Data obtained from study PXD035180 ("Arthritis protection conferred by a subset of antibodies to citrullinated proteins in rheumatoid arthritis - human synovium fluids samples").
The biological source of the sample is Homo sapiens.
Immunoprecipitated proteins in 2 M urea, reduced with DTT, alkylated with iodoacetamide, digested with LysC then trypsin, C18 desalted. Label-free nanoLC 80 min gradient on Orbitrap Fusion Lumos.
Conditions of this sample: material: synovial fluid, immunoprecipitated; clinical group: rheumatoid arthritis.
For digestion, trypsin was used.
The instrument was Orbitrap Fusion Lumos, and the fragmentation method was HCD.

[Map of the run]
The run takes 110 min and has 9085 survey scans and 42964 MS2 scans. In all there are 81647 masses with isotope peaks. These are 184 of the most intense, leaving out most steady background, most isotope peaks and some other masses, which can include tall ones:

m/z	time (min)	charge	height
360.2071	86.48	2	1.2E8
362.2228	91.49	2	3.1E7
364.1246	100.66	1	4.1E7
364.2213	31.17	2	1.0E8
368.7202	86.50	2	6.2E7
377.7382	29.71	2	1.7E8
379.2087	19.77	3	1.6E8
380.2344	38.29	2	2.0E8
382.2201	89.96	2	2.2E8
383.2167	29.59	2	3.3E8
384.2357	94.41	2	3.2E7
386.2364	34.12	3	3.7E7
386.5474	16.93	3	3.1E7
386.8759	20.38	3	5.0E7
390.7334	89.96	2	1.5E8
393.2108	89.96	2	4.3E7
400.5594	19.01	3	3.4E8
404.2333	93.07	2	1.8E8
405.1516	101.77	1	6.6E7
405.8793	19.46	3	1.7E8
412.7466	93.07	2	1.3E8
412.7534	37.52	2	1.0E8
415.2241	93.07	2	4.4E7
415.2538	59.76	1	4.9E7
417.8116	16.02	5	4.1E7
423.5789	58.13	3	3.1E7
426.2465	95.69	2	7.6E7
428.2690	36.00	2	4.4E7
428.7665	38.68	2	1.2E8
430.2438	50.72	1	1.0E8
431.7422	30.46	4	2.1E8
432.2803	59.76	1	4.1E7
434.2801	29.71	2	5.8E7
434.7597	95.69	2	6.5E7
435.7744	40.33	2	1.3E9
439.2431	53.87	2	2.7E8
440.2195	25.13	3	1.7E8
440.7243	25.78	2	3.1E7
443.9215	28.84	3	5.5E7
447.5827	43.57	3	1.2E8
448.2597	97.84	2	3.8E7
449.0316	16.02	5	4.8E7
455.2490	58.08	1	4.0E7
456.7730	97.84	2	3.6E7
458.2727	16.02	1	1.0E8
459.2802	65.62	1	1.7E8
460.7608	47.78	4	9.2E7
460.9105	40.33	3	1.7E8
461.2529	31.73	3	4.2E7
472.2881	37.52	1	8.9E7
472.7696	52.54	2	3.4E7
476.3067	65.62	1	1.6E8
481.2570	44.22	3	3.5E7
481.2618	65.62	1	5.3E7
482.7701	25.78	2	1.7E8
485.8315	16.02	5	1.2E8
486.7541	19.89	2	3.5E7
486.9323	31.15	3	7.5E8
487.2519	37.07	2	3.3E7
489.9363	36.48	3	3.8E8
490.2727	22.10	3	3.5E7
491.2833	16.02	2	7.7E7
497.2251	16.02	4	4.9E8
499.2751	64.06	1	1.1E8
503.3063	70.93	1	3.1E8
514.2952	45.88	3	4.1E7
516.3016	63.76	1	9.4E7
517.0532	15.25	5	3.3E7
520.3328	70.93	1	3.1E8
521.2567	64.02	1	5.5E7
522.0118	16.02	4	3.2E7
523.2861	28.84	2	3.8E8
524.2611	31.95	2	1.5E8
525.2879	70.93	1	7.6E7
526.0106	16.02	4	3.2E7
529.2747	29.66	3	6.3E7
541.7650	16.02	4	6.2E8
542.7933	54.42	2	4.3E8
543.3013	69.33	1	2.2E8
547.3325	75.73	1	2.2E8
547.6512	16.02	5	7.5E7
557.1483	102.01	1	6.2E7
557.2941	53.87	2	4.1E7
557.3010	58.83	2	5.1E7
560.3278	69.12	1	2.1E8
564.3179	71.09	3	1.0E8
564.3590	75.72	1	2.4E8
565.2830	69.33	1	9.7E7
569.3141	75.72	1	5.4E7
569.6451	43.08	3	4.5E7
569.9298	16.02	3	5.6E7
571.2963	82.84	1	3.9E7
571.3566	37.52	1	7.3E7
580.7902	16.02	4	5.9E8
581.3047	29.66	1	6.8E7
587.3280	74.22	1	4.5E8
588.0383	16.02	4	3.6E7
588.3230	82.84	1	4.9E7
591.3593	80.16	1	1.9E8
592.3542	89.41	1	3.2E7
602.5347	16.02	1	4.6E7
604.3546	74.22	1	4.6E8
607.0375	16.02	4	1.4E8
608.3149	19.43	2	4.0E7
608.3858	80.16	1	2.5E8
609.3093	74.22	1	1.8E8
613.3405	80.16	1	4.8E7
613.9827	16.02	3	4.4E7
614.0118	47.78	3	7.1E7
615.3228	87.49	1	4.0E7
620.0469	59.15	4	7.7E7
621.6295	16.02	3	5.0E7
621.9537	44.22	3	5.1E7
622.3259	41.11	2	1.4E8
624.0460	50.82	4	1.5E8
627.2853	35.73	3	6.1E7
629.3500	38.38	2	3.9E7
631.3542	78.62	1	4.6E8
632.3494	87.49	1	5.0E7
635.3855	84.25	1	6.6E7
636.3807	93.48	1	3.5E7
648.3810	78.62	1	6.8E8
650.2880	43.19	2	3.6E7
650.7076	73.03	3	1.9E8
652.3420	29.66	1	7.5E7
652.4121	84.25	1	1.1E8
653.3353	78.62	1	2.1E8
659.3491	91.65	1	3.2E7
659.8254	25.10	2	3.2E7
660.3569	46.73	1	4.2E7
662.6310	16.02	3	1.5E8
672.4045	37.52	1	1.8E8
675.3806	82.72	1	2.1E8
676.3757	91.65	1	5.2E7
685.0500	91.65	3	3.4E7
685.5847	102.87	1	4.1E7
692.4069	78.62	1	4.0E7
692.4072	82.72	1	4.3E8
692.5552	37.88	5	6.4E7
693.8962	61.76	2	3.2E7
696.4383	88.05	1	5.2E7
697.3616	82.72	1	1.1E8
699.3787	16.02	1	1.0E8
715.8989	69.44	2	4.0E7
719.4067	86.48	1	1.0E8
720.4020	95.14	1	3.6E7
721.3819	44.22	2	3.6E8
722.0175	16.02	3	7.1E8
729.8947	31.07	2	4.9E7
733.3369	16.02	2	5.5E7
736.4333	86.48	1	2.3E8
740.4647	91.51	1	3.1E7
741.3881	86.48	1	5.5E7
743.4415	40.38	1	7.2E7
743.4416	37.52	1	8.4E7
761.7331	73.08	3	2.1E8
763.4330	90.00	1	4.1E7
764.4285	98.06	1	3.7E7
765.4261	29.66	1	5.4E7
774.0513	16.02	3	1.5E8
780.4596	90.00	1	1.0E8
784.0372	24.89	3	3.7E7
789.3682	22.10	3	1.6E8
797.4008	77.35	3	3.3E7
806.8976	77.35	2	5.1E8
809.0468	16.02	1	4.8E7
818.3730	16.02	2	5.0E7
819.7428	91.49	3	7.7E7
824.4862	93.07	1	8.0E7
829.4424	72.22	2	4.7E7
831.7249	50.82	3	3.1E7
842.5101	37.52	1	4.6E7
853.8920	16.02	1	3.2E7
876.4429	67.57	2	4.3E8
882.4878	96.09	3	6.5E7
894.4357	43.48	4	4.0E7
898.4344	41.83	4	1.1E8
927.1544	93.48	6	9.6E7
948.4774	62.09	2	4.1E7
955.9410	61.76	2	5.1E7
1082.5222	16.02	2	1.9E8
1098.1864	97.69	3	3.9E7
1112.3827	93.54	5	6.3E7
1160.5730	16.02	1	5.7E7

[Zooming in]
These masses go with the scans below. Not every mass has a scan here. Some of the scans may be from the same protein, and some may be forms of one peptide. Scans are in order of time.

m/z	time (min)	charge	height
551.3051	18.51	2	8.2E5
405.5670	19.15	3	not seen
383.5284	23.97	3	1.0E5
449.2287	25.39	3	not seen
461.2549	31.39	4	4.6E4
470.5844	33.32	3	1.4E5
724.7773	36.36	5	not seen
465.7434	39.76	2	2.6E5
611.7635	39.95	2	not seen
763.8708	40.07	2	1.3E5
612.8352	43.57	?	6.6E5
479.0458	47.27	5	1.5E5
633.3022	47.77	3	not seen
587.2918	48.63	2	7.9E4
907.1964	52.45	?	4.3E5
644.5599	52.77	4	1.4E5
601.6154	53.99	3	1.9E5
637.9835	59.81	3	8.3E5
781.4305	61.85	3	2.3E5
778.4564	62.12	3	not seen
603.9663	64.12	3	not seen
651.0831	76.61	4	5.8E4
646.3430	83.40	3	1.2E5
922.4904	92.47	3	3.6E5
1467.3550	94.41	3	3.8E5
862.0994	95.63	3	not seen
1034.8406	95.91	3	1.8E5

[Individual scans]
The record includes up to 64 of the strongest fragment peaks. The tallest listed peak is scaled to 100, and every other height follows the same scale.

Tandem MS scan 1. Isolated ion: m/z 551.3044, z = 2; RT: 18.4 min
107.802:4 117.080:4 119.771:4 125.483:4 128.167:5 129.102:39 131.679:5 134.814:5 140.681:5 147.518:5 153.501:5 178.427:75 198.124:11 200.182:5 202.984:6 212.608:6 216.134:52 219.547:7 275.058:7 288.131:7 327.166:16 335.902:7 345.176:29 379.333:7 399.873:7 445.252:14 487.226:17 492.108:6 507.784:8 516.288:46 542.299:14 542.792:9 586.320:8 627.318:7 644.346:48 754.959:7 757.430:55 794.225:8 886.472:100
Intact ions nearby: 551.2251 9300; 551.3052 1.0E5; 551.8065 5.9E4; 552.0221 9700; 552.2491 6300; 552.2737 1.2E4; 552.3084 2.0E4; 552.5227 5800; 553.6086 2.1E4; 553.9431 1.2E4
First choice: SKELQAAQAR - 99%
Protein: Apolipoprotein E (APOE, P02649)
Interpreted peaks:
107.802 4 ?
117.080 4 ?
119.771 4 ?
125.483 4 ?
128.167 5 ?
129.102 39 ?
131.679 5 ?
134.814 5 ?
140.681 5 ?
147.518 5 ?
153.501 5 ?
178.427 75 ?
198.124 11 b2-H2O
200.182 5 ?
202.984 6 ?
212.608 6 ?
216.134 52 b2
219.547 7 ?
275.058 7 ?
288.131 7 ?
327.166 16 b3-H2O
335.902 7 ?
345.176 29 b3
379.333 7 ?
399.873 7 ?
445.252 14 y4
487.226 17 ?
492.108 6 ?
507.784 8 y9++
516.288 46 y5
542.299 14 prec-H2O++
542.792 9 prec-NH3++
586.320 8 b5
627.318 7 y6-NH3
644.346 48 y6
754.959 7 ?
757.430 55 y7
794.225 8 ?
886.472 100 y8

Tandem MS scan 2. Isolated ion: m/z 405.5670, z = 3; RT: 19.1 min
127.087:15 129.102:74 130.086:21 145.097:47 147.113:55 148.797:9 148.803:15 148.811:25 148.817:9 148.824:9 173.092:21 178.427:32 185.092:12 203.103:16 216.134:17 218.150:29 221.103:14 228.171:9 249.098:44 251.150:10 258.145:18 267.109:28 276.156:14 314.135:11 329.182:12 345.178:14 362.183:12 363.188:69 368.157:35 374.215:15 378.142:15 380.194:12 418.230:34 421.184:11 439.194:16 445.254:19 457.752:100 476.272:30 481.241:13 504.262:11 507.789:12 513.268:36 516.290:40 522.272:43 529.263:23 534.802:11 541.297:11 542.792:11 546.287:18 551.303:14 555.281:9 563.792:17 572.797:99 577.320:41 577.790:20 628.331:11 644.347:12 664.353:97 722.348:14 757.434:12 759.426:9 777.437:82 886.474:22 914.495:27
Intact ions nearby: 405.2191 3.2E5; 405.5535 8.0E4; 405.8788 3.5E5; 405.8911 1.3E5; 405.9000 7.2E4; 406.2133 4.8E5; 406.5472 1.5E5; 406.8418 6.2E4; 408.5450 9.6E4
Relative to scan 1, the neutral mass is about 113.08 Da heavier. Shared peaks include that scan's y4, y5, y6, y7, y8 and y9++.
First choice: LSKELQAAQAR - 90%
Protein: Apolipoprotein E (APOE, P02649)
Interpreted peaks:
127.087 15 ?
129.102 74 ?
130.086 21 ?
145.097 47 ?
147.113 55 ?
148.797 9 ?
148.803 15 ?
148.811 25 ?
148.817 9 ?
148.824 9 ?
173.092 21 ?
178.427 32 ?
185.092 12 ?
203.103 16 ?
216.134 17 ?
218.150 29 ?
221.103 14 ?
228.171 9 ?
249.098 44 ?
251.150 10 ?
258.145 18 ?
267.109 28 ?
276.156 14 ?
314.135 11 ?
329.182 12 ?
345.178 14 ?
362.183 12 ?
363.188 69 ?
368.157 35 ?
374.215 15 y3
378.142 15 ?
380.194 12 ?
418.230 34 ?
421.184 11 ?
439.194 16 ?
445.254 19 y4
457.752 100 ?
476.272 30 b9-H2O++
481.241 13 ?
504.262 11 ?
507.789 12 y9++
513.268 36 ?
516.290 40 y5
522.272 43 ?
529.263 23 ?
534.802 11 ?
541.297 11 ?
542.792 11 y10-NH3++
546.287 18 ?
551.303 14 y10++
555.281 9 ?
563.792 17 ?
572.797 99 ?
577.320 41 ?
577.790 20 ?
628.331 11 ?
644.347 12 y6
664.353 97 ?
722.348 14 ?
757.434 12 y7
759.426 9 ?
777.437 82 ?
886.474 22 y8
914.495 27 ?

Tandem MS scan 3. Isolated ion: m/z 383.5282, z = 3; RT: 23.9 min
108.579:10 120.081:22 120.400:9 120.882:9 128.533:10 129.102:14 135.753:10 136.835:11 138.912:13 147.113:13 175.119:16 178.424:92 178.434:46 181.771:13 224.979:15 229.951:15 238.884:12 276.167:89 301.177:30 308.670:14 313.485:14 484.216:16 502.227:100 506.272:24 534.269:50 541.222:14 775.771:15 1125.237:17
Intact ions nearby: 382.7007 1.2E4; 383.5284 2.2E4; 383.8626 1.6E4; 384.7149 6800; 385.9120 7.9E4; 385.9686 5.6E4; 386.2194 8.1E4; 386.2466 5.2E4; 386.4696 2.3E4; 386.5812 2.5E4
First choice: no confident match

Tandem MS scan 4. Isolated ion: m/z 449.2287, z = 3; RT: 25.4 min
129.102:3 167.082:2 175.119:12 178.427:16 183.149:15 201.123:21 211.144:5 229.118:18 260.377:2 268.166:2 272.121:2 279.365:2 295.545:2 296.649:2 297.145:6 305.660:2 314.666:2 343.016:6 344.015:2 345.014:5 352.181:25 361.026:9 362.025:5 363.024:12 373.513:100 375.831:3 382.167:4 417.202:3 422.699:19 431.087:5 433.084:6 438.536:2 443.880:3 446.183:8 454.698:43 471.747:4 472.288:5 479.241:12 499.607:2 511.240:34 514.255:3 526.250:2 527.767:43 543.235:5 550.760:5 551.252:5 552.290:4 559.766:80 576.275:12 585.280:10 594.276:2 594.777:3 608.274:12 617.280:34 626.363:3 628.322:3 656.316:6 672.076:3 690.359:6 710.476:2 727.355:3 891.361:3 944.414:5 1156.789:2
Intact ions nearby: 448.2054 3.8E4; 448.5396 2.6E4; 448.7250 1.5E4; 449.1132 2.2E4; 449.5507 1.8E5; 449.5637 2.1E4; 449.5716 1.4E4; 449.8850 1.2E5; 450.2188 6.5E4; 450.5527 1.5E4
First choice: RC[Carbamidomethyl]EPIAM[Oxidation]TVPR - 90%
Protein: Coronin-1A (CORO1A, P31146)
Interpreted peaks:
129.102 3 ?
167.082 2 ?
175.119 12 y1
178.427 16 ?
183.149 15 ?
201.123 21 ?
211.144 5 ?
229.118 18 ?
260.377 2 ?
268.166 2 ?
272.121 2 b4++
279.365 2 ?
295.545 2 ?
296.649 2 ?
297.145 6 ?
305.660 2 ?
314.666 2 ?
343.016 6 ?
344.015 2 ?
345.014 5 ?
352.181 25 ?
361.026 9 ?
362.025 5 ?
363.024 12 ?
373.513 100 ?
375.831 3 ?
382.167 4 ?
417.202 3 ?
422.699 19 ?
431.087 5 ?
433.084 6 ?
438.536 2 ?
443.880 3 ?
446.183 8 b3
454.698 43 ?
471.747 4 ?
472.288 5 y4
479.241 12 ?
499.607 2 ?
511.240 34 ?
514.255 3 ?
526.250 2 ?
527.767 43 ?
543.235 5 b4
550.760 5 ?
551.252 5 ?
552.290 4 ?
559.766 80 ?
576.275 12 ?
585.280 10 ?
594.276 2 ?
594.777 3 ?
608.274 12 ?
617.280 34 ?
626.363 3 y6-CH4SO
628.322 3 a5
656.316 6 b5
672.076 3 ?
690.359 6 y6
710.476 2 ?
727.355 3 b6
891.361 3 ?
944.414 5 ?
1156.789 2 ?

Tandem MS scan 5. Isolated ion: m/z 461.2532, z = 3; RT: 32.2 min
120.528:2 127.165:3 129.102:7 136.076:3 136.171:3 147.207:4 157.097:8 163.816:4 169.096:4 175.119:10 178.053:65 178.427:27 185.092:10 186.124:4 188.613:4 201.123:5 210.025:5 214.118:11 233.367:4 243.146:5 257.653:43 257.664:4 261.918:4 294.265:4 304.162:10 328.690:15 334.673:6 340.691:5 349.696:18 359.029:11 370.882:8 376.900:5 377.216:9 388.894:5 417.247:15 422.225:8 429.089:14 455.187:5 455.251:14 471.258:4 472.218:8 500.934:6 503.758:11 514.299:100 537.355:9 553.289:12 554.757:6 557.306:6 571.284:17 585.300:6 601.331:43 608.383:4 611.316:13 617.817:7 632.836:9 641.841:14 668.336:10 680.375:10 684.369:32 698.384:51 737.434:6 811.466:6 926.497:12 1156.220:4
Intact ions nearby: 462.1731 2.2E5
First choice: VNNKDLPSPIER - 99%
Interpreted peaks:
120.528 2 ?
127.165 3 ?
129.102 7 ?
136.076 3 ?
136.171 3 ?
147.207 4 ?
157.097 8 internal-PS-CO
163.816 4 ?
169.096 4 ?
175.119 10 y1
178.053 65 ?
178.427 27 ?
185.092 10 internal-PS
186.124 4 a2
188.613 4 ?
201.123 5 ?
210.025 5 ?
214.118 11 b2
233.367 4 ?
243.146 5 internal-NK
257.653 43 y4++
257.664 4 ?
261.918 4 ?
294.265 4 ?
304.162 10 y2
328.690 15 ?
334.673 6 ?
340.691 5 y6-H2O++
349.696 18 y6++
359.029 11 ?
370.882 8 ?
376.900 5 ?
377.216 9 ?
388.894 5 ?
417.247 15 y3
422.225 8 ?
429.089 14 ?
455.187 5 ?
455.251 14 prec-H2O+++
471.258 4 internal-NKDL
472.218 8 internal-NNKD
500.934 6 ?
503.758 11 ?
514.299 100 y4
537.355 9 ?
553.289 12 ?
554.757 6 ?
557.306 6 ?
571.284 17 b5
585.300 6 ?
601.331 43 y5
608.383 4 ?
611.316 13 ?
617.817 7 ?
632.836 9 y11-H2O++
641.841 14 y11++
668.336 10 ?
680.375 10 y6-H2O
684.369 32 b6
698.384 51 y6
737.434 6 ?
811.466 6 y7
926.497 12 y8
1156.220 4 ?

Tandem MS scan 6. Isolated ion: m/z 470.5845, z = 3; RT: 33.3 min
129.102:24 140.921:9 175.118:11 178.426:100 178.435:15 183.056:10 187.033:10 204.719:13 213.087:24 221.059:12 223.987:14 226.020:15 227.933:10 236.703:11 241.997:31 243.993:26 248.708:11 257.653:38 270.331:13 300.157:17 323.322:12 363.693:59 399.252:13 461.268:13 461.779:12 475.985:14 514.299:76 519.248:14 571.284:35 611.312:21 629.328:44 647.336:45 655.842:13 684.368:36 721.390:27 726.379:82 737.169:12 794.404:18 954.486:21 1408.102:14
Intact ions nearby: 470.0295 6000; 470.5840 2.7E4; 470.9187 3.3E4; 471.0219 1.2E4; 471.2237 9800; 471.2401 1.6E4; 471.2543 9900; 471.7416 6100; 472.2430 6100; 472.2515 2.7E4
Relative to scan 5, the neutral mass is about 27.99 Da heavier. The peaks in common include that scan's b5, b6, y1, y4 and y4++. Moved by the same mass, divided by the ion's charge: scan 5's y5 to 629.328, y6 to 726.379, y6++ to 363.693, y8 to 954.486, y11++ to 655.842.
First choice: VNNKDLPS[Formyl]PIER - 90%
Interpreted peaks:
129.102 24 ?
140.921 9 ?
175.118 11 y1
178.426 100 ?
178.435 15 ?
183.056 10 ?
187.033 10 ?
204.719 13 ?
213.087 24 internal-PS[Formyl]
221.059 12 ?
223.987 14 ?
226.020 15 ?
227.933 10 ?
236.703 11 ?
241.997 31 ?
243.993 26 ?
248.708 11 ?
257.653 38 y4++
270.331 13 ?
300.157 17 ?
323.322 12 ?
363.693 59 y6++
399.252 13 ?
461.268 13 ?
461.779 12 ?
475.985 14 ?
514.299 76 y4
519.248 14 ?
571.284 35 b5
611.312 21 y5-H2O
629.328 44 y5
647.336 45 ?
655.842 13 y11++
684.368 36 b6
721.390 27 ?
726.379 82 y6
737.169 12 ?
794.404 18 ?
954.486 21 y8
1408.102 14 ?

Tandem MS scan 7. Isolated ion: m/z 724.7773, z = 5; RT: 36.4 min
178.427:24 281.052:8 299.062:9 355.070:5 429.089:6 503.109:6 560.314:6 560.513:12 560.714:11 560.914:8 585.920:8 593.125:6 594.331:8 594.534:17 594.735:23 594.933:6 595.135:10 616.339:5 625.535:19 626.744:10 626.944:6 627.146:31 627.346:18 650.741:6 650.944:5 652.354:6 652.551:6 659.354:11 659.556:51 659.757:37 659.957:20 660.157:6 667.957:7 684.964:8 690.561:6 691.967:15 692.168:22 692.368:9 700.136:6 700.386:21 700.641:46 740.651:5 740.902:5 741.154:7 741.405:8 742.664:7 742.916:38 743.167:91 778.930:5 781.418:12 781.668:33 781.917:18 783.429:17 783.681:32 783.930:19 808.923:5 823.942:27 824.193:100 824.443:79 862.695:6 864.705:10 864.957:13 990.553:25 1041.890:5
First choice: unidentified

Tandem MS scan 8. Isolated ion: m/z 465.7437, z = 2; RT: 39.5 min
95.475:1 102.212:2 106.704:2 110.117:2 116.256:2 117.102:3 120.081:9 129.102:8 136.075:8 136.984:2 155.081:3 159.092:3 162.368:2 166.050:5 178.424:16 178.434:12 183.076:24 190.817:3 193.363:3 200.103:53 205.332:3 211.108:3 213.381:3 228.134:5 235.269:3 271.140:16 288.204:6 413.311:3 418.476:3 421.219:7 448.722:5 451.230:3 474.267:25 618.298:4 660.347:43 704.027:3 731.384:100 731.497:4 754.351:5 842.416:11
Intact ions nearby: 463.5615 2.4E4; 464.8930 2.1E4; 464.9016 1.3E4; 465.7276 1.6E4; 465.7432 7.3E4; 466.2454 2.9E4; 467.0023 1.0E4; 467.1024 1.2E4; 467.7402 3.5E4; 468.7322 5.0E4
First choice: AQAWGERL - 98%
Protein: Apolipoprotein E (APOE, P02649)
Interpreted peaks:
95.475 1 ?
102.212 2 ?
106.704 2 ?
110.117 2 ?
116.256 2 ?
117.102 3 ?
120.081 9 ?
129.102 8 ?
136.075 8 ?
136.984 2 ?
155.081 3 ?
159.092 3 immonium W
162.368 2 ?
166.050 5 ?
178.424 16 ?
178.434 12 ?
183.076 24 b2-NH3
190.817 3 ?
193.363 3 ?
200.103 53 b2
205.332 3 ?
211.108 3 ?
213.381 3 ?
228.134 5 ?
235.269 3 ?
271.140 16 b3
288.204 6 y2
413.311 3 ?
418.476 3 ?
421.219 7 y7-H2O++
448.722 5 ?
451.230 3 ?
474.267 25 y4
618.298 4 ?
660.347 43 y5
704.027 3 ?
731.384 100 y6
731.497 4 ?
754.351 5 ?
842.416 11 y7-NH3

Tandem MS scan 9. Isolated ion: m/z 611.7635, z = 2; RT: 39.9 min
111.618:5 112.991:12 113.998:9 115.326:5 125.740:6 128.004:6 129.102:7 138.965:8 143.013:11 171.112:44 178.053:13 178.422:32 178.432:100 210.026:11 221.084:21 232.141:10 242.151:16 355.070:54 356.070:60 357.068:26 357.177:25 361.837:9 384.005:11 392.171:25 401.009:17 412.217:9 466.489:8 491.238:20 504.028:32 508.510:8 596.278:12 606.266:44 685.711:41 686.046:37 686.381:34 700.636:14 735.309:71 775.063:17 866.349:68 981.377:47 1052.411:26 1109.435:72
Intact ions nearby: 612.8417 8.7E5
First choice: LGADMEDVC[Carbamidomethyl]GR - 99%
Protein: Apolipoprotein E (APOE, P02649)
Interpreted peaks:
111.618 5 ?
112.991 12 ?
113.998 9 ?
115.326 5 ?
125.740 6 ?
128.004 6 ?
129.102 7 ?
138.965 8 ?
143.013 11 ?
171.112 44 b2
178.053 13 ?
178.422 32 ?
178.432 100 ?
210.026 11 ?
221.084 21 ?
232.141 10 y2
242.151 16 b3
355.070 54 ?
356.070 60 ?
357.068 26 ?
357.177 25 b4
361.837 9 ?
384.005 11 ?
392.171 25 y3
401.009 17 ?
412.217 9 ?
466.489 8 ?
491.238 20 y4
504.028 32 ?
508.510 8 ?
596.278 12 ?
606.266 44 y5
685.711 41 ?
686.046 37 ?
686.381 34 ?
700.636 14 ?
735.309 71 y6
775.063 17 ?
866.349 68 y7
981.377 47 y8
1052.411 26 y9
1109.435 72 y10

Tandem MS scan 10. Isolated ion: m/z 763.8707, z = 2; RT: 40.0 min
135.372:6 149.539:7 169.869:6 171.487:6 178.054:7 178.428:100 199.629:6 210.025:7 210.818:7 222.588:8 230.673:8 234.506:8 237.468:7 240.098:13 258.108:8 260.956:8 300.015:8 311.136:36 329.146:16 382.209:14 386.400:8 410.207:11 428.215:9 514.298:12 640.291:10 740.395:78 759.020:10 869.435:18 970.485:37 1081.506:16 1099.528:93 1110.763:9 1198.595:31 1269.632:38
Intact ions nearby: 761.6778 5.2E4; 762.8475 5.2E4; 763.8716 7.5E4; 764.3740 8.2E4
First choice: EQAVETEPEPELR - 99%
Protein: Apolipoprotein E (APOE, P02649)
Interpreted peaks:
135.372 6 ?
149.539 7 ?
169.869 6 ?
171.487 6 ?
178.054 7 ?
178.428 100 ?
199.629 6 ?
210.025 7 ?
210.818 7 ?
222.588 8 ?
230.673 8 ?
234.506 8 ?
237.468 7 ?
240.098 13 b2-H2O
258.108 8 b2
260.956 8 ?
300.015 8 ?
311.136 36 b3-H2O
329.146 16 b3
382.209 14 ?
386.400 8 ?
410.207 11 b4-H2O
428.215 9 b4
514.298 12 y4
640.291 10 b6-H2O
740.395 78 y6
759.020 10 ?
869.435 18 y7
970.485 37 y8
1081.506 16 ?
1099.528 93 y9
1110.763 9 ?
1198.595 31 y10
1269.632 38 y11

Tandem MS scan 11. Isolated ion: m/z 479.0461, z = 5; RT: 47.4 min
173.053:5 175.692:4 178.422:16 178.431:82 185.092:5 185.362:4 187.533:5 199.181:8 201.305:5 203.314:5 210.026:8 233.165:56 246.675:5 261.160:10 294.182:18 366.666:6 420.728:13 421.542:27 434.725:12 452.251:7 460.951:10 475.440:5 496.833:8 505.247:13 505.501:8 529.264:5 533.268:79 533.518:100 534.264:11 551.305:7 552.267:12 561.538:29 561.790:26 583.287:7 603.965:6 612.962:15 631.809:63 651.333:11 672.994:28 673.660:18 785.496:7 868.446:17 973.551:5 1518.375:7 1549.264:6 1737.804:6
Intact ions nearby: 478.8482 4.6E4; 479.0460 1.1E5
First choice: FLLYNRSPHPPEKC[Carbamidomethyl]VEEFK isolated at M+1 - 90%
Protein: Apolipoprotein M (APOM, O95445)
Interpreted peaks:
173.053 5 ?
175.692 4 ?
178.422 16 ?
178.431 82 ?
185.092 5 ?
185.362 4 ?
187.533 5 ?
199.181 8 ?
201.305 5 ?
203.314 5 ?
210.026 8 ?
233.165 56 a2
246.675 5 ?
261.160 10 b2
294.182 18 y2
366.666 6 ?
420.728 13 ?
421.542 27 y10+++
434.725 12 ?
452.251 7 internal-PPEK
460.951 10 ?
475.440 5 prec-NH3^5
496.833 8 ?
505.247 13 ?
505.501 8 ?
529.264 5 ?
533.268 79 ?
533.518 100 ?
534.264 11 ?
551.305 7 ?
552.267 12 y4
561.538 29 ?
561.790 26 ?
583.287 7 y9++
603.965 6 ?
612.962 15 ?
631.809 63 y10++
651.333 11 y5
672.994 28 y16+++
673.660 18 ?
785.496 7 ?
868.446 17 ?
973.551 5 ?
1518.375 7 ?
1549.264 6 ?
1737.804 6 ?

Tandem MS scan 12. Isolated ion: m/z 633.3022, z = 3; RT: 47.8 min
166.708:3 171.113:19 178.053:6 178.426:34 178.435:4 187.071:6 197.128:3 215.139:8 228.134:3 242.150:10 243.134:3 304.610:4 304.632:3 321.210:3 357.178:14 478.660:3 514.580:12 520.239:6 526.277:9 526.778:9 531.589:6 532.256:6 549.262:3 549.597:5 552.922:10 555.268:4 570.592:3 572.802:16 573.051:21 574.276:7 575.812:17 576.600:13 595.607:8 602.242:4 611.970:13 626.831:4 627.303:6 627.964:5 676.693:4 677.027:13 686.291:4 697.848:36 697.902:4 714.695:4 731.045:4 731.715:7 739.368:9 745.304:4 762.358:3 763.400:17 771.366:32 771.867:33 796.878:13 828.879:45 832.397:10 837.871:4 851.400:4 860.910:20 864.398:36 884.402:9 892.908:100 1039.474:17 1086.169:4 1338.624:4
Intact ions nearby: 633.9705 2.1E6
Against scan 9, this peptide measures about 675.37 Da heavier. Shared peaks include that scan's b2, b3 and b4.
First choice: LGADM[Oxidation]EDVC[Carbamidomethyl]GRLVQYR - 90%
Protein: Apolipoprotein E (APOE, P02649)
Interpreted peaks:
166.708 3 ?
171.113 19 b2
178.053 6 ?
178.426 34 ?
178.435 4 ?
187.071 6 internal-AD
197.128 3 ?
215.139 8 ?
228.134 3 internal-VQ
242.150 10 b3
243.134 3 ?
304.610 4 ?
304.632 3 ?
321.210 3 ?
357.178 14 b4
478.660 3 ?
514.580 12 ?
520.239 6 ?
526.277 9 y8++
526.778 9 y8++ 13C
531.589 6 ?
532.256 6 ?
549.262 3 ?
549.597 5 ?
552.922 10 y13+++
555.268 4 ?
570.592 3 ?
572.802 16 ?
573.051 21 ?
574.276 7 ?
575.812 17 y9++
576.600 13 y14+++
595.607 8 y15+++
602.242 4 b11-NH3++
611.970 13 prec-CH4SO+++
626.831 4 ?
627.303 6 prec-H2O+++
627.964 5 ?
676.693 4 ?
677.027 13 ?
686.291 4 ?
697.848 36 y11++
697.902 4 ?
714.695 4 ?
731.045 4 ?
731.715 7 ?
739.368 9 y12-CH4SO++
745.304 4 ?
762.358 3 y12-H2O++
763.400 17 ?
771.366 32 y12++
771.867 33 y12++ 13C
796.878 13 y13-CH4SO++
828.879 45 y13++
832.397 10 y14-CH4SO++
837.871 4 ?
851.400 4 ?
860.910 20 y15-CH4SO++
864.398 36 y14++
884.402 9 y15-NH3++
892.908 100 y15++
1039.474 17 ?
1086.169 4 ?
1338.624 4 ?

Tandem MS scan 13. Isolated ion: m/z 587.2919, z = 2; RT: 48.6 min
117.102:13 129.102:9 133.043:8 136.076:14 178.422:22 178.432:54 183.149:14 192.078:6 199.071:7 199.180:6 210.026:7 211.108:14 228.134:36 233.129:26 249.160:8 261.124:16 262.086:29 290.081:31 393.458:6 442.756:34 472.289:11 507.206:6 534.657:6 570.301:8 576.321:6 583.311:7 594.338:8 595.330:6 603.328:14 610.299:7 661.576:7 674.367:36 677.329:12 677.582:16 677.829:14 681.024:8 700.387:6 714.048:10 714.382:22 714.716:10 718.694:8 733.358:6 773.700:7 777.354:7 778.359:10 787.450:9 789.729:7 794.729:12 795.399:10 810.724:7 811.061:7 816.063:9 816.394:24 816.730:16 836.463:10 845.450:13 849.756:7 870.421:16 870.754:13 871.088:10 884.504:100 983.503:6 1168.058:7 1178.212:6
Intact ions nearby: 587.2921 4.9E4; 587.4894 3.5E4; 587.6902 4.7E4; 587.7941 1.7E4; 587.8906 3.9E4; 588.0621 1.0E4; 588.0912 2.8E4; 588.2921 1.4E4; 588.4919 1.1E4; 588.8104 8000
First choice: C[Carbamidomethyl]EPIAMTVPR - 99%
Protein: Coronin-1A (CORO1A, P31146)
Interpreted peaks:
117.102 13 ?
129.102 9 ?
133.043 8 a1
136.076 14 ?
178.422 22 ?
178.432 54 ?
183.149 14 ?
192.078 6 ?
199.071 7 ?
199.180 6 ?
210.026 7 ?
211.108 14 ?
228.134 36 ?
233.129 26 ?
249.160 8 ?
261.124 16 ?
262.086 29 a2
290.081 31 b2
393.458 6 ?
442.756 34 y8++
472.289 11 y4
507.206 6 ?
534.657 6 ?
570.301 8 ?
576.321 6 ?
583.311 7 ?
594.338 8 ?
595.330 6 ?
603.328 14 y5
610.299 7 ?
661.576 7 ?
674.367 36 y6
677.329 12 ?
677.582 16 ?
677.829 14 ?
681.024 8 ?
700.387 6 ?
714.048 10 ?
714.382 22 ?
714.716 10 ?
718.694 8 ?
733.358 6 ?
773.700 7 ?
777.354 7 ?
778.359 10 ?
787.450 9 y7
789.729 7 ?
794.729 12 ?
795.399 10 ?
810.724 7 ?
811.061 7 ?
816.063 9 ?
816.394 24 ?
816.730 16 ?
836.463 10 ?
845.450 13 ?
849.756 7 ?
870.421 16 ?
870.754 13 ?
871.088 10 ?
884.504 100 y8
983.503 6 ?
1168.058 7 ?
1178.212 6 ?

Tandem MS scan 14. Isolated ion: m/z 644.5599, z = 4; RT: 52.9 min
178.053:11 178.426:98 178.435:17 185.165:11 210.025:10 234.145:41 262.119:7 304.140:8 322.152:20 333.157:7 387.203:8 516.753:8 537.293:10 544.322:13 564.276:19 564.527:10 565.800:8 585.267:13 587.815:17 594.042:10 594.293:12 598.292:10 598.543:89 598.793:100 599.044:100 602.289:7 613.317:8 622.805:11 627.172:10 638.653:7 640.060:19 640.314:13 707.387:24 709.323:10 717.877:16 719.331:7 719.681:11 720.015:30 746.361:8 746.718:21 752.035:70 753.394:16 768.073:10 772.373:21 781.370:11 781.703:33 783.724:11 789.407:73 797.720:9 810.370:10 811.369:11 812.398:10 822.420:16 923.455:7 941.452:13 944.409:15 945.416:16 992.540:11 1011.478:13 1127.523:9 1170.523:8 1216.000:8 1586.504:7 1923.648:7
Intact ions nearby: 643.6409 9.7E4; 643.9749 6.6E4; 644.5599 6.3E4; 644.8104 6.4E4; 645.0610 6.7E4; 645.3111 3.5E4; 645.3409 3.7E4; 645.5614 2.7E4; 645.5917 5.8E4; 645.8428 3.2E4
First choice: SPHPPEKC[Carbamidomethyl]VEEFKSLTSC[Carbamidomethyl]LDSK - 90%
Protein: Apolipoprotein M (APOM, O95445)
Interpreted peaks:
178.053 11 ?
178.426 98 ?
178.435 17 ?
185.165 11 ?
210.025 10 ?
234.145 41 y2
262.119 7 ?
304.140 8 b3-H2O
322.152 20 b3
333.157 7 ?
387.203 8 b7++
516.753 8 b9++
537.293 10 ?
544.322 13 ?
564.276 19 y19++++
564.527 10 y19++++ 13C
565.800 8 ?
585.267 13 ?
587.815 17 ?
594.042 10 ?
594.293 12 ?
598.292 10 ?
598.543 89 y20++++
598.793 100 y20++++ 13C
599.044 100 y20++++ 13C2
602.289 7 ?
613.317 8 ?
622.805 11 y21++++
627.172 10 ?
638.653 7 ?
640.060 19 prec-H2O++++
640.314 13 prec-H2O++++ 13C
707.387 24 ?
709.323 10 y6
717.877 16 ?
719.331 7 b12++
719.681 11 y18+++
720.015 30 ?
746.361 8 ?
746.718 21 ?
752.035 70 y19+++
753.394 16 ?
768.073 10 ?
772.373 21 y13++
781.370 11 b20+++
781.703 33 ?
783.724 11 ?
789.407 73 ?
797.720 9 y20+++
810.370 10 y7
811.369 11 ?
812.398 10 ?
822.420 16 ?
923.455 7 y8
941.452 13 ?
944.409 15 ?
945.416 16 ?
992.540 11 ?
1011.478 13 ?
1127.523 9 ?
1170.523 8 ?
1216.000 8 ?
1586.504 7 ?
1923.648 7 ?

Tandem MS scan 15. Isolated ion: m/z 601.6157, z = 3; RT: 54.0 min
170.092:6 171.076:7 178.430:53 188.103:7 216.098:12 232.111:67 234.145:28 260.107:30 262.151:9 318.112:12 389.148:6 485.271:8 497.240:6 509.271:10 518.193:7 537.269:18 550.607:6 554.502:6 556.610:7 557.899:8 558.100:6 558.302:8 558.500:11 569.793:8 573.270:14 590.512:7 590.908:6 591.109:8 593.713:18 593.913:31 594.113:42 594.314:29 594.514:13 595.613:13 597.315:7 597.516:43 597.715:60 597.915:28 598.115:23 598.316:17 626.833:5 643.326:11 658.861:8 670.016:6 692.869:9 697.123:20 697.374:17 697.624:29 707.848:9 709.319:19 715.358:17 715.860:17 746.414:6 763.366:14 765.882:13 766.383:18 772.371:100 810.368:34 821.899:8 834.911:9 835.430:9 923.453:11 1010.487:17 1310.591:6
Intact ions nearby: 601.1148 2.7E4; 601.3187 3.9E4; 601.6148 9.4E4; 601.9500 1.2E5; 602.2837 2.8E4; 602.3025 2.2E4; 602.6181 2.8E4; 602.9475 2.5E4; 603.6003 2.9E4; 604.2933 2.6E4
Against scan 14, this peptide measures about 772.39 Da lighter. Shared peaks include scan 14's y2, y6, y7, y8 and y13++.
First choice: C[Carbamidomethyl]VEEFKSLTSC[Carbamidomethyl]LDSK - 99%
Protein: Apolipoprotein M (APOM, O95445)
Interpreted peaks:
170.092 6 ?
171.076 7 ?
178.430 53 ?
188.103 7 ?
216.098 12 ?
232.111 67 a2
234.145 28 y2
260.107 30 b2
262.151 9 ?
318.112 12 ?
389.148 6 b3
485.271 8 ?
497.240 6 b8++
509.271 10 ?
518.193 7 b4
537.269 18 ?
550.607 6 ?
554.502 6 ?
556.610 7 ?
557.899 8 ?
558.100 6 ?
558.302 8 ?
558.500 11 ?
569.793 8 y10++
573.270 14 ?
590.512 7 ?
590.908 6 ?
591.109 8 ?
593.713 18 ?
593.913 31 ?
594.113 42 ?
594.314 29 ?
594.514 13 ?
595.613 13 prec-H2O+++
597.315 7 ?
597.516 43 ?
597.715 60 ?
597.915 28 ?
598.115 23 ?
598.316 17 ?
626.833 5 ?
643.326 11 y11++
658.861 8 ?
670.016 6 ?
692.869 9 ?
697.123 20 ?
697.374 17 ?
697.624 29 ?
707.848 9 y12++
709.319 19 y6
715.358 17 ?
715.860 17 ?
746.414 6 ?
763.366 14 y13-H2O++
765.882 13 ?
766.383 18 ?
772.371 100 y13++
810.368 34 y7
821.899 8 y14++
834.911 9 ?
835.430 9 ?
923.453 11 y8
1010.487 17 y9
1310.591 6 ?

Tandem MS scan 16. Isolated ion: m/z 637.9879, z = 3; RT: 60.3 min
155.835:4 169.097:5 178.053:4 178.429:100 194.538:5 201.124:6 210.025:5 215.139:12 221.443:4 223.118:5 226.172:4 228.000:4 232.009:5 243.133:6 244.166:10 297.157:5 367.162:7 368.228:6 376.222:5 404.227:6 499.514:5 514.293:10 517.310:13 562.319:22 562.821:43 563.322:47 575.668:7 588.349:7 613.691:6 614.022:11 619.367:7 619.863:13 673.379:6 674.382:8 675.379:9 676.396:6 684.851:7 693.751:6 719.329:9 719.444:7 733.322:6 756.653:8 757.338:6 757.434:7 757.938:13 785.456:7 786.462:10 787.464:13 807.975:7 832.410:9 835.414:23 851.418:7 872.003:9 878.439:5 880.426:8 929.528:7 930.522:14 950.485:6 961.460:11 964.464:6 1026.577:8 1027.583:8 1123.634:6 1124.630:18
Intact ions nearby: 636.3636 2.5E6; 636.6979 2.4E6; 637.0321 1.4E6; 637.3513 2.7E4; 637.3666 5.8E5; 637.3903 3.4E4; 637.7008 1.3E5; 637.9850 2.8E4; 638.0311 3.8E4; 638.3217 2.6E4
First choice: EIDSVKYLEC[Carbamidomethyl]SALTQR - 90%
Protein: Ras-related C3 botulinum toxin substrate 2 (RAC2, P15153)
Interpreted peaks:
155.835 4 ?
169.097 5 ?
178.053 4 ?
178.429 100 ?
194.538 5 ?
201.124 6 ?
210.025 5 ?
215.139 12 a2
221.443 4 ?
223.118 5 ?
226.172 4 ?
228.000 4 ?
232.009 5 ?
243.133 6 b2
244.166 10 ?
297.157 5 ?
367.162 7 ?
368.228 6 ?
376.222 5 ?
404.227 6 y3
499.514 5 ?
514.293 10 ?
517.310 13 y4
562.319 22 ?
562.821 43 ?
563.322 47 ?
575.668 7 ?
588.349 7 y5
613.691 6 ?
614.022 11 ?
619.367 7 ?
619.863 13 ?
673.379 6 ?
674.382 8 ?
675.379 9 y6
676.396 6 ?
684.851 7 y11++
693.751 6 ?
719.329 9 ?
719.444 7 ?
733.322 6 ?
756.653 8 ?
757.338 6 ?
757.434 7 ?
757.938 13 ?
785.456 7 ?
786.462 10 ?
787.464 13 ?
807.975 7 ?
832.410 9 ?
835.414 23 b7
851.418 7 ?
872.003 9 ?
878.439 5 ?
880.426 8 ?
929.528 7 ?
930.522 14 ?
950.485 6 ?
961.460 11 ?
964.464 6 y8
1026.577 8 ?
1027.583 8 ?
1123.634 6 ?
1124.630 18 ?

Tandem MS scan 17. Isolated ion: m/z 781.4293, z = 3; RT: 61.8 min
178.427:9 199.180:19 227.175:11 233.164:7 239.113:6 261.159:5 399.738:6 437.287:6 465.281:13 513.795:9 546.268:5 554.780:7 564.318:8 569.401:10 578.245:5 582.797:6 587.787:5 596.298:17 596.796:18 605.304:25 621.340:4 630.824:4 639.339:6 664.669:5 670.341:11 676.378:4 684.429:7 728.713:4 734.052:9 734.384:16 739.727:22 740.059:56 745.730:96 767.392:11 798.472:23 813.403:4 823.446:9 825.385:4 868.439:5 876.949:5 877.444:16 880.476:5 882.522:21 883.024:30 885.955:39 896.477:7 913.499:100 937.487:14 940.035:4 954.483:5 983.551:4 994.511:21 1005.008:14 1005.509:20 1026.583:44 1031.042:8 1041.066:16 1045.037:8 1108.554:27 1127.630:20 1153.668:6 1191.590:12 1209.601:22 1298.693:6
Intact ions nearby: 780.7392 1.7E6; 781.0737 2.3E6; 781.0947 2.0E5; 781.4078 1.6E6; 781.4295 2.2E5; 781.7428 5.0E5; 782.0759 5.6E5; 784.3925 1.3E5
First choice: LFDSDPITVTVPVEVSRKNPK isolated at M+1 - 45%
Protein: Clusterin (CLU, P10909), if the peptide is right
Interpreted peaks:
178.427 9 ?
199.180 19 ?
227.175 11 ?
233.164 7 a2
239.113 6 ?
261.159 5 b2
399.738 6 ?
437.287 6 ?
465.281 13 ?
513.795 9 ?
546.268 5 ?
554.780 7 ?
564.318 8 ?
569.401 10 ?
578.245 5 b5
582.797 6 ?
587.787 5 ?
596.298 17 ?
596.796 18 ?
605.304 25 ?
621.340 4 ?
630.824 4 ?
639.339 6 ?
664.669 5 ?
670.341 11 ?
676.378 4 ?
684.429 7 ?
728.713 4 ?
734.052 9 ?
734.384 16 ?
739.727 22 ?
740.059 56 ?
745.730 96 ?
767.392 11 ?
798.472 23 ?
813.403 4 ?
823.446 9 ?
825.385 4 ?
868.439 5 ?
876.949 5 ?
877.444 16 ?
880.476 5 ?
882.522 21 y16++
883.024 30 y16++ 13C
885.955 39 ?
896.477 7 ?
913.499 100 ?
937.487 14 ?
940.035 4 y17++
954.483 5 ?
983.551 4 y18++
994.511 21 ?
1005.008 14 ?
1005.509 20 ?
1026.583 44 ?
1031.042 8 ?
1041.066 16 y19++
1045.037 8 ?
1108.554 27 ?
1127.630 20 ?
1153.668 6 y10
1191.590 12 ?
1209.601 22 ?
1298.693 6 ?

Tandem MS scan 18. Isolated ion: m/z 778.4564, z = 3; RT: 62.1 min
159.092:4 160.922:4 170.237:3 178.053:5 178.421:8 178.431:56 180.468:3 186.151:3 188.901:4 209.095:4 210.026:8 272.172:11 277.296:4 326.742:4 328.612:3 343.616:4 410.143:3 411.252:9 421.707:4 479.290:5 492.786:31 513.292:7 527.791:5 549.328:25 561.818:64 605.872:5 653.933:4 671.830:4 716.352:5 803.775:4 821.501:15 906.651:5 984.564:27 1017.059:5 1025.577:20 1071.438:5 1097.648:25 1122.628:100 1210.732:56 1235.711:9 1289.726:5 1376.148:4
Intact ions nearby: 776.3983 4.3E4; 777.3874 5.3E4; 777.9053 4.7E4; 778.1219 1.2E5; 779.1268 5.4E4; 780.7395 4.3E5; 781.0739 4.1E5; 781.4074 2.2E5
First choice: GLVRAPQVYILPPPAEQLSRK isolated at M+1 - 90%
Interpreted peaks:
159.092 4 ?
160.922 4 ?
170.237 3 ?
178.053 5 ?
178.421 8 ?
178.431 56 ?
180.468 3 ?
186.151 3 ?
188.901 4 ?
209.095 4 ?
210.026 8 ?
272.172 11 ?
277.296 4 ?
326.742 4 ?
328.612 3 ?
343.616 4 ?
410.143 3 ?
411.252 9 b8++
421.707 4 ?
479.290 5 ?
492.786 31 b9++
513.292 7 y9++
527.791 5 ?
549.328 25 b10++
561.818 64 y10++
605.872 5 b11++
653.933 4 ?
671.830 4 ?
716.352 5 ?
803.775 4 ?
821.501 15 b8
906.651 5 ?
984.564 27 b9
1017.059 5 ?
1025.577 20 y9
1071.438 5 ?
1097.648 25 b10
1122.628 100 y10
1210.732 56 b11
1235.711 9 y11
1289.726 5 ?
1376.148 4 ?

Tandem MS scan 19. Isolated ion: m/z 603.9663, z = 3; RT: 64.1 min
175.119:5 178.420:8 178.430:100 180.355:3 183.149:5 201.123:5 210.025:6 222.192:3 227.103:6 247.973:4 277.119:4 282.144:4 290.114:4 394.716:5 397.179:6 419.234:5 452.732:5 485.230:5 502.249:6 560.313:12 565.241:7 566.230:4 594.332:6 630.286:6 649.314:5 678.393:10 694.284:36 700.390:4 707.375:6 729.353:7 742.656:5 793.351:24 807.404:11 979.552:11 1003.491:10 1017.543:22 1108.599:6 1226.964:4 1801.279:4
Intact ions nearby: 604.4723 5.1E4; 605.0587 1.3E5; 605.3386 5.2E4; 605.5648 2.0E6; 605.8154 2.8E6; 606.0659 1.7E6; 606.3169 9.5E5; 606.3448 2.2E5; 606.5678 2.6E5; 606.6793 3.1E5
First choice: LKSW[Oxidation]FEPLVEDM[Oxidation]QR - 35%
Protein: Apolipoprotein E (APOE, P02649), if the peptide is right
Interpreted peaks:
175.119 5 y1
178.420 8 ?
178.430 100 ?
180.355 3 ?
183.149 5 ?
201.123 5 ?
210.025 6 ?
222.192 3 ?
227.103 6 ?
247.973 4 ?
277.119 4 ?
282.144 4 ?
290.114 4 ?
394.716 5 ?
397.179 6 y6++
419.234 5 ?
452.732 5 b7++
485.230 5 ?
502.249 6 y8++
560.313 12 ?
565.241 7 y4
566.230 4 ?
594.332 6 ?
630.286 6 y5-CH4SO
649.314 5 ?
678.393 10 ?
694.284 36 y5
700.390 4 ?
707.375 6 ?
729.353 7 y6-CH4SO
742.656 5 ?
793.351 24 y6
807.404 11 b6
979.552 11 ?
1003.491 10 y8
1017.543 22 b8
1108.599 6 ?
1226.964 4 ?
1801.279 4 ?

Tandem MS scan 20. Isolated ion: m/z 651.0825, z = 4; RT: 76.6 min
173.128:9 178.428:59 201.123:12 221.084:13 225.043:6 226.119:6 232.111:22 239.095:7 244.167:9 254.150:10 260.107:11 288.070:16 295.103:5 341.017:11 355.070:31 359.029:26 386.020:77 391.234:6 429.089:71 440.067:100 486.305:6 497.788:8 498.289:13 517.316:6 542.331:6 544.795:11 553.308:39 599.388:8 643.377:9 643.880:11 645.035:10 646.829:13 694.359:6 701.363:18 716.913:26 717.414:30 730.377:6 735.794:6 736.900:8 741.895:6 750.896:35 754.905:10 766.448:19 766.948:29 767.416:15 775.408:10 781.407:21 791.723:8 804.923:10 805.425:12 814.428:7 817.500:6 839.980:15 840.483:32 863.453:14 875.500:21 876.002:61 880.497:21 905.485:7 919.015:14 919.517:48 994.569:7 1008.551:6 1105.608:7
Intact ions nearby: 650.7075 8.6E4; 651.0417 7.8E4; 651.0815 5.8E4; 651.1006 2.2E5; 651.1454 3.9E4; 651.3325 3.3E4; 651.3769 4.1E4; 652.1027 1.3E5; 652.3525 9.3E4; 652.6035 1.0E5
First choice: C[Carbamidomethyl]VEEFKSLTSC[Carbamidomethyl]LDSKAFLLTPR - 90%
Protein: Apolipoprotein M (APOM, O95445)
Interpreted peaks:
173.128 9 ?
178.428 59 ?
201.123 12 ?
221.084 13 ?
225.043 6 ?
226.119 6 ?
232.111 22 a2
239.095 7 ?
244.167 9 ?
254.150 10 ?
260.107 11 b2
288.070 16 ?
295.103 5 ?
341.017 11 ?
355.070 31 ?
359.029 26 ?
386.020 77 ?
391.234 6 ?
429.089 71 ?
440.067 100 ?
486.305 6 y4
497.788 8 ?
498.289 13 ?
517.316 6 ?
542.331 6 ?
544.795 11 ?
553.308 39 ?
599.388 8 y5
643.377 9 ?
643.880 11 ?
645.035 10 ?
646.829 13 prec-NH3++++
694.359 6 ?
701.363 18 ?
716.913 26 ?
717.414 30 ?
730.377 6 ?
735.794 6 ?
736.900 8 ?
741.895 6 ?
750.896 35 ?
754.905 10 ?
766.448 19 ?
766.948 29 ?
767.416 15 ?
775.408 10 ?
781.407 21 y20+++
791.723 8 ?
804.923 10 y14++
805.425 12 y14++ 13C
814.428 7 y21+++
817.500 6 y7
839.980 15 ?
840.483 32 ?
863.453 14 ?
875.500 21 ?
876.002 61 ?
880.497 21 ?
905.485 7 ?
919.015 14 ?
919.517 48 ?
994.569 7 ?
1008.551 6 ?
1105.608 7 ?

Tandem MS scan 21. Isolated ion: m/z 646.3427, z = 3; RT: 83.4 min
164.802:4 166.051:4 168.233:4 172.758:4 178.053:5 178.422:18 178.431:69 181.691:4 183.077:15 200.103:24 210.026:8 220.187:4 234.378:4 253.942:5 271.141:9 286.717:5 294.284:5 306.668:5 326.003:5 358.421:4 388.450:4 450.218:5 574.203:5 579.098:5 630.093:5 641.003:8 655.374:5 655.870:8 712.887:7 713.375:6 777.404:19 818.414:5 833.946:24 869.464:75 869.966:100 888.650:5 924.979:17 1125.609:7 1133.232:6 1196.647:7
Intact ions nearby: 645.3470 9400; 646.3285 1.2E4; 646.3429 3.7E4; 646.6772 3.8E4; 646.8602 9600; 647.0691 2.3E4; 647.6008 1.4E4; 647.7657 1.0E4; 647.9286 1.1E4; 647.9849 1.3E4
First choice: AQALEDLAGFKELFQTR - 90%
Protein: Proliferation marker protein Ki-67 (MKI67, P46013)
Interpreted peaks:
164.802 4 ?
166.051 4 ?
168.233 4 ?
172.758 4 ?
178.053 5 ?
178.422 18 ?
178.431 69 ?
181.691 4 ?
183.077 15 b2-NH3
200.103 24 b2
210.026 8 ?
220.187 4 ?
234.378 4 ?
253.942 5 ?
271.141 9 b3
286.717 5 ?
294.284 5 ?
306.668 5 ?
326.003 5 ?
358.421 4 ?
388.450 4 ?
450.218 5 ?
574.203 5 ?
579.098 5 ?
630.093 5 ?
641.003 8 ?
655.374 5 y11++
655.870 8 ?
712.887 7 y12++
713.375 6 ?
777.404 19 y13++
818.414 5 ?
833.946 24 y14++
869.464 75 y15++
869.966 100 y15++ 13C
888.650 5 ?
924.979 17 y16-NH3++
1125.609 7 y9
1133.232 6 ?
1196.647 7 y10

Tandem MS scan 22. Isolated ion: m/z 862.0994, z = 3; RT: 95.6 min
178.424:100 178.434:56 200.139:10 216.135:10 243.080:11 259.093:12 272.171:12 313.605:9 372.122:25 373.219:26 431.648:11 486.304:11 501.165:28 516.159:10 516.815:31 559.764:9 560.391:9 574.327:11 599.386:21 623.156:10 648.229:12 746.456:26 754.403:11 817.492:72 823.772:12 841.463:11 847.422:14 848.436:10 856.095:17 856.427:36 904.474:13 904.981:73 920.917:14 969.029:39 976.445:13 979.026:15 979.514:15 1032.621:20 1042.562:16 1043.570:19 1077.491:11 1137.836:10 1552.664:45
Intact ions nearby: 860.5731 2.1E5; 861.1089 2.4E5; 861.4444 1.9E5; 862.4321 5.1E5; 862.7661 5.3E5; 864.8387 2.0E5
Against scan 20, the neutral mass is about 17.02 Da lighter. The peaks in common include that scan's y4, y5 and y7. Moved by the same mass: that scan's b2 to 243.080.
First choice: C[Pyro-carbamidomethyl]VEEFKSLTSC[Carbamidomethyl]LDSKAFLLTPR - 75%
Protein: Apolipoprotein M (APOM, O95445), if the peptide is right
Interpreted peaks:
178.424 100 ?
178.434 56 ?
200.139 10 internal-KA
216.135 10 internal-KS
243.080 11 b2
259.093 12 internal-EE
272.171 12 y2
313.605 9 ?
372.122 25 b3
373.219 26 y3
431.648 11 ?
486.304 11 y4
501.165 28 b4
516.159 10 ?
516.815 31 y9++
559.764 9 ?
560.391 9 ?
574.327 11 y10++
599.386 21 y5
623.156 10 ?
648.229 12 b5
746.456 26 y6
754.403 11 y13++
817.492 72 y7
823.772 12 ?
841.463 11 ?
847.422 14 ?
848.436 10 ?
856.095 17 prec-H2O+++
856.427 36 prec-NH3+++
904.474 13 ?
904.981 73 y16++
920.917 14 ?
969.029 39 y17++
976.445 13 b8
979.026 15 ?
979.514 15 ?
1032.621 20 y9
1042.562 16 y18++
1043.570 19 ?
1077.491 11 b9
1137.836 10 ?
1552.664 45 b13

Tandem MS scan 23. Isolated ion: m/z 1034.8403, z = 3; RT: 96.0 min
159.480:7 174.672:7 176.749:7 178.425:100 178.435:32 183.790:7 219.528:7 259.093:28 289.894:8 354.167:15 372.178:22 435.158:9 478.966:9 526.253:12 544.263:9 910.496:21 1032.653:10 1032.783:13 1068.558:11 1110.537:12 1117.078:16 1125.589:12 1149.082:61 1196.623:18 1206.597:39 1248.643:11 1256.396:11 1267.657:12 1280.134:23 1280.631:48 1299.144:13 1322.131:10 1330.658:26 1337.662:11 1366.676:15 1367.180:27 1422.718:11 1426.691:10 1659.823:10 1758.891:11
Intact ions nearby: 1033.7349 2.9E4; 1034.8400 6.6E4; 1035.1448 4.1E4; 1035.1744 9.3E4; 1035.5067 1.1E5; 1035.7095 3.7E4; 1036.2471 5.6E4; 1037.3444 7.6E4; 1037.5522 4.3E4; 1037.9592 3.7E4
First choice: EELATFDPVDNIVFNMAAGSAPM[Oxidation]QLHLR - 90%
Protein: Apolipoprotein M (APOM, O95445)
Interpreted peaks:
159.480 7 ?
174.672 7 ?
176.749 7 ?
178.425 100 ?
178.435 32 ?
183.790 7 ?
219.528 7 ?
259.093 28 b2
289.894 8 ?
354.167 15 b3-H2O
372.178 22 b3
435.158 9 ?
478.966 9 ?
526.253 12 b5-H2O
544.263 9 b5
910.496 21 y7
1032.653 10 ?
1032.783 13 ?
1068.558 11 y9
1110.537 12 ?
1117.078 16 y21-CH4SO++
1125.589 12 y10
1149.082 61 y21++
1196.623 18 y11
1206.597 39 y22++
1248.643 11 ?
1256.396 11 ?
1267.657 12 y12
1280.134 23 y23++
1280.631 48 y23++ 13C
1299.144 13 ?
1322.131 10 y24-NH3++
1330.658 26 y24++
1337.662 11 ?
1366.676 15 ?
1367.180 27 ?
1422.718 11 y26++
1426.691 10 b13-NH3
1659.823 10 y15
1758.891 11 y16

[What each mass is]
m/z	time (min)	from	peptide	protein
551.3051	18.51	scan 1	SKELQAAQAR	APOE
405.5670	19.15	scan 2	LSKELQAAQAR	APOE
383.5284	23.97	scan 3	unknown	-
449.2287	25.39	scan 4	RC[Carbamidomethyl]EPIAM[Oxidation]TVPR	CORO1A
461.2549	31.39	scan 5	VNNKDLPSPIER	-
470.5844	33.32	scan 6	VNNKDLPS[Formyl]PIER	-
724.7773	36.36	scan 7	unknown	-
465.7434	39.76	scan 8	AQAWGERL	APOE
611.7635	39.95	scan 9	LGADMEDVC[Carbamidomethyl]GR	APOE
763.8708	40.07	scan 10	EQAVETEPEPELR	APOE
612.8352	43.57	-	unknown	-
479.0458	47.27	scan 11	FLLYNRSPHPPEKC[Carbamidomethyl]VEEFK isolated at M+1	APOM
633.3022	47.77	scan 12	LGADM[Oxidation]EDVC[Carbamidomethyl]GRLVQYR	APOE
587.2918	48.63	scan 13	C[Carbamidomethyl]EPIAMTVPR	CORO1A
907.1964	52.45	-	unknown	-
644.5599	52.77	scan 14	SPHPPEKC[Carbamidomethyl]VEEFKSLTSC[Carbamidomethyl]LDSK	APOM
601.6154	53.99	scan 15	C[Carbamidomethyl]VEEFKSLTSC[Carbamidomethyl]LDSK	APOM
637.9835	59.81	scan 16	EIDSVKYLEC[Carbamidomethyl]SALTQR	RAC2
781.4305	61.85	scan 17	LFDSDPITVTVPVEVSRKNPK isolated at M+1 (only a guess)	CLU, if the peptide is right
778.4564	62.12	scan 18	GLVRAPQVYILPPPAEQLSRK isolated at M+1	-
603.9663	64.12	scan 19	LKSW[Oxidation]FEPLVEDM[Oxidation]QR (only a guess)	APOE, if the peptide is right
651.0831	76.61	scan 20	C[Carbamidomethyl]VEEFKSLTSC[Carbamidomethyl]LDSKAFLLTPR	APOM
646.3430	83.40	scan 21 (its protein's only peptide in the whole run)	AQALEDLAGFKELFQTR	MKI67 (rests on one peptide)
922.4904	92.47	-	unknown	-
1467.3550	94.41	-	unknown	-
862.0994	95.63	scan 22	C[Pyro-carbamidomethyl]VEEFKSLTSC[Carbamidomethyl]LDSKAFLLTPR (uncertain)	APOM, if the peptide is right
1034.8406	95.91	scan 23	EELATFDPVDNIVFNMAAGSAPM[Oxidation]QLHLR	APOM

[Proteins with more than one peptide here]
- Scans 1, 2, 8, 9, 10 and 12: 6 peptides of Apolipoprotein E (APOE, P02649). These scans cover residues 21-33, 111-137 and 225-232 of its 317 residues. Scan 19 may belong here too.
- Scans 4 and 13: 2 peptides of Coronin-1A (CORO1A, P31146). These scans cover residues 344-354 of its 461 residues.
- Scans 11, 14, 15, 20 and 23: 5 peptides of Apolipoprotein M (APOM, O95445). These scans cover residues 58-85 and 144-178 of its 188 residues. Scan 22 may belong here too.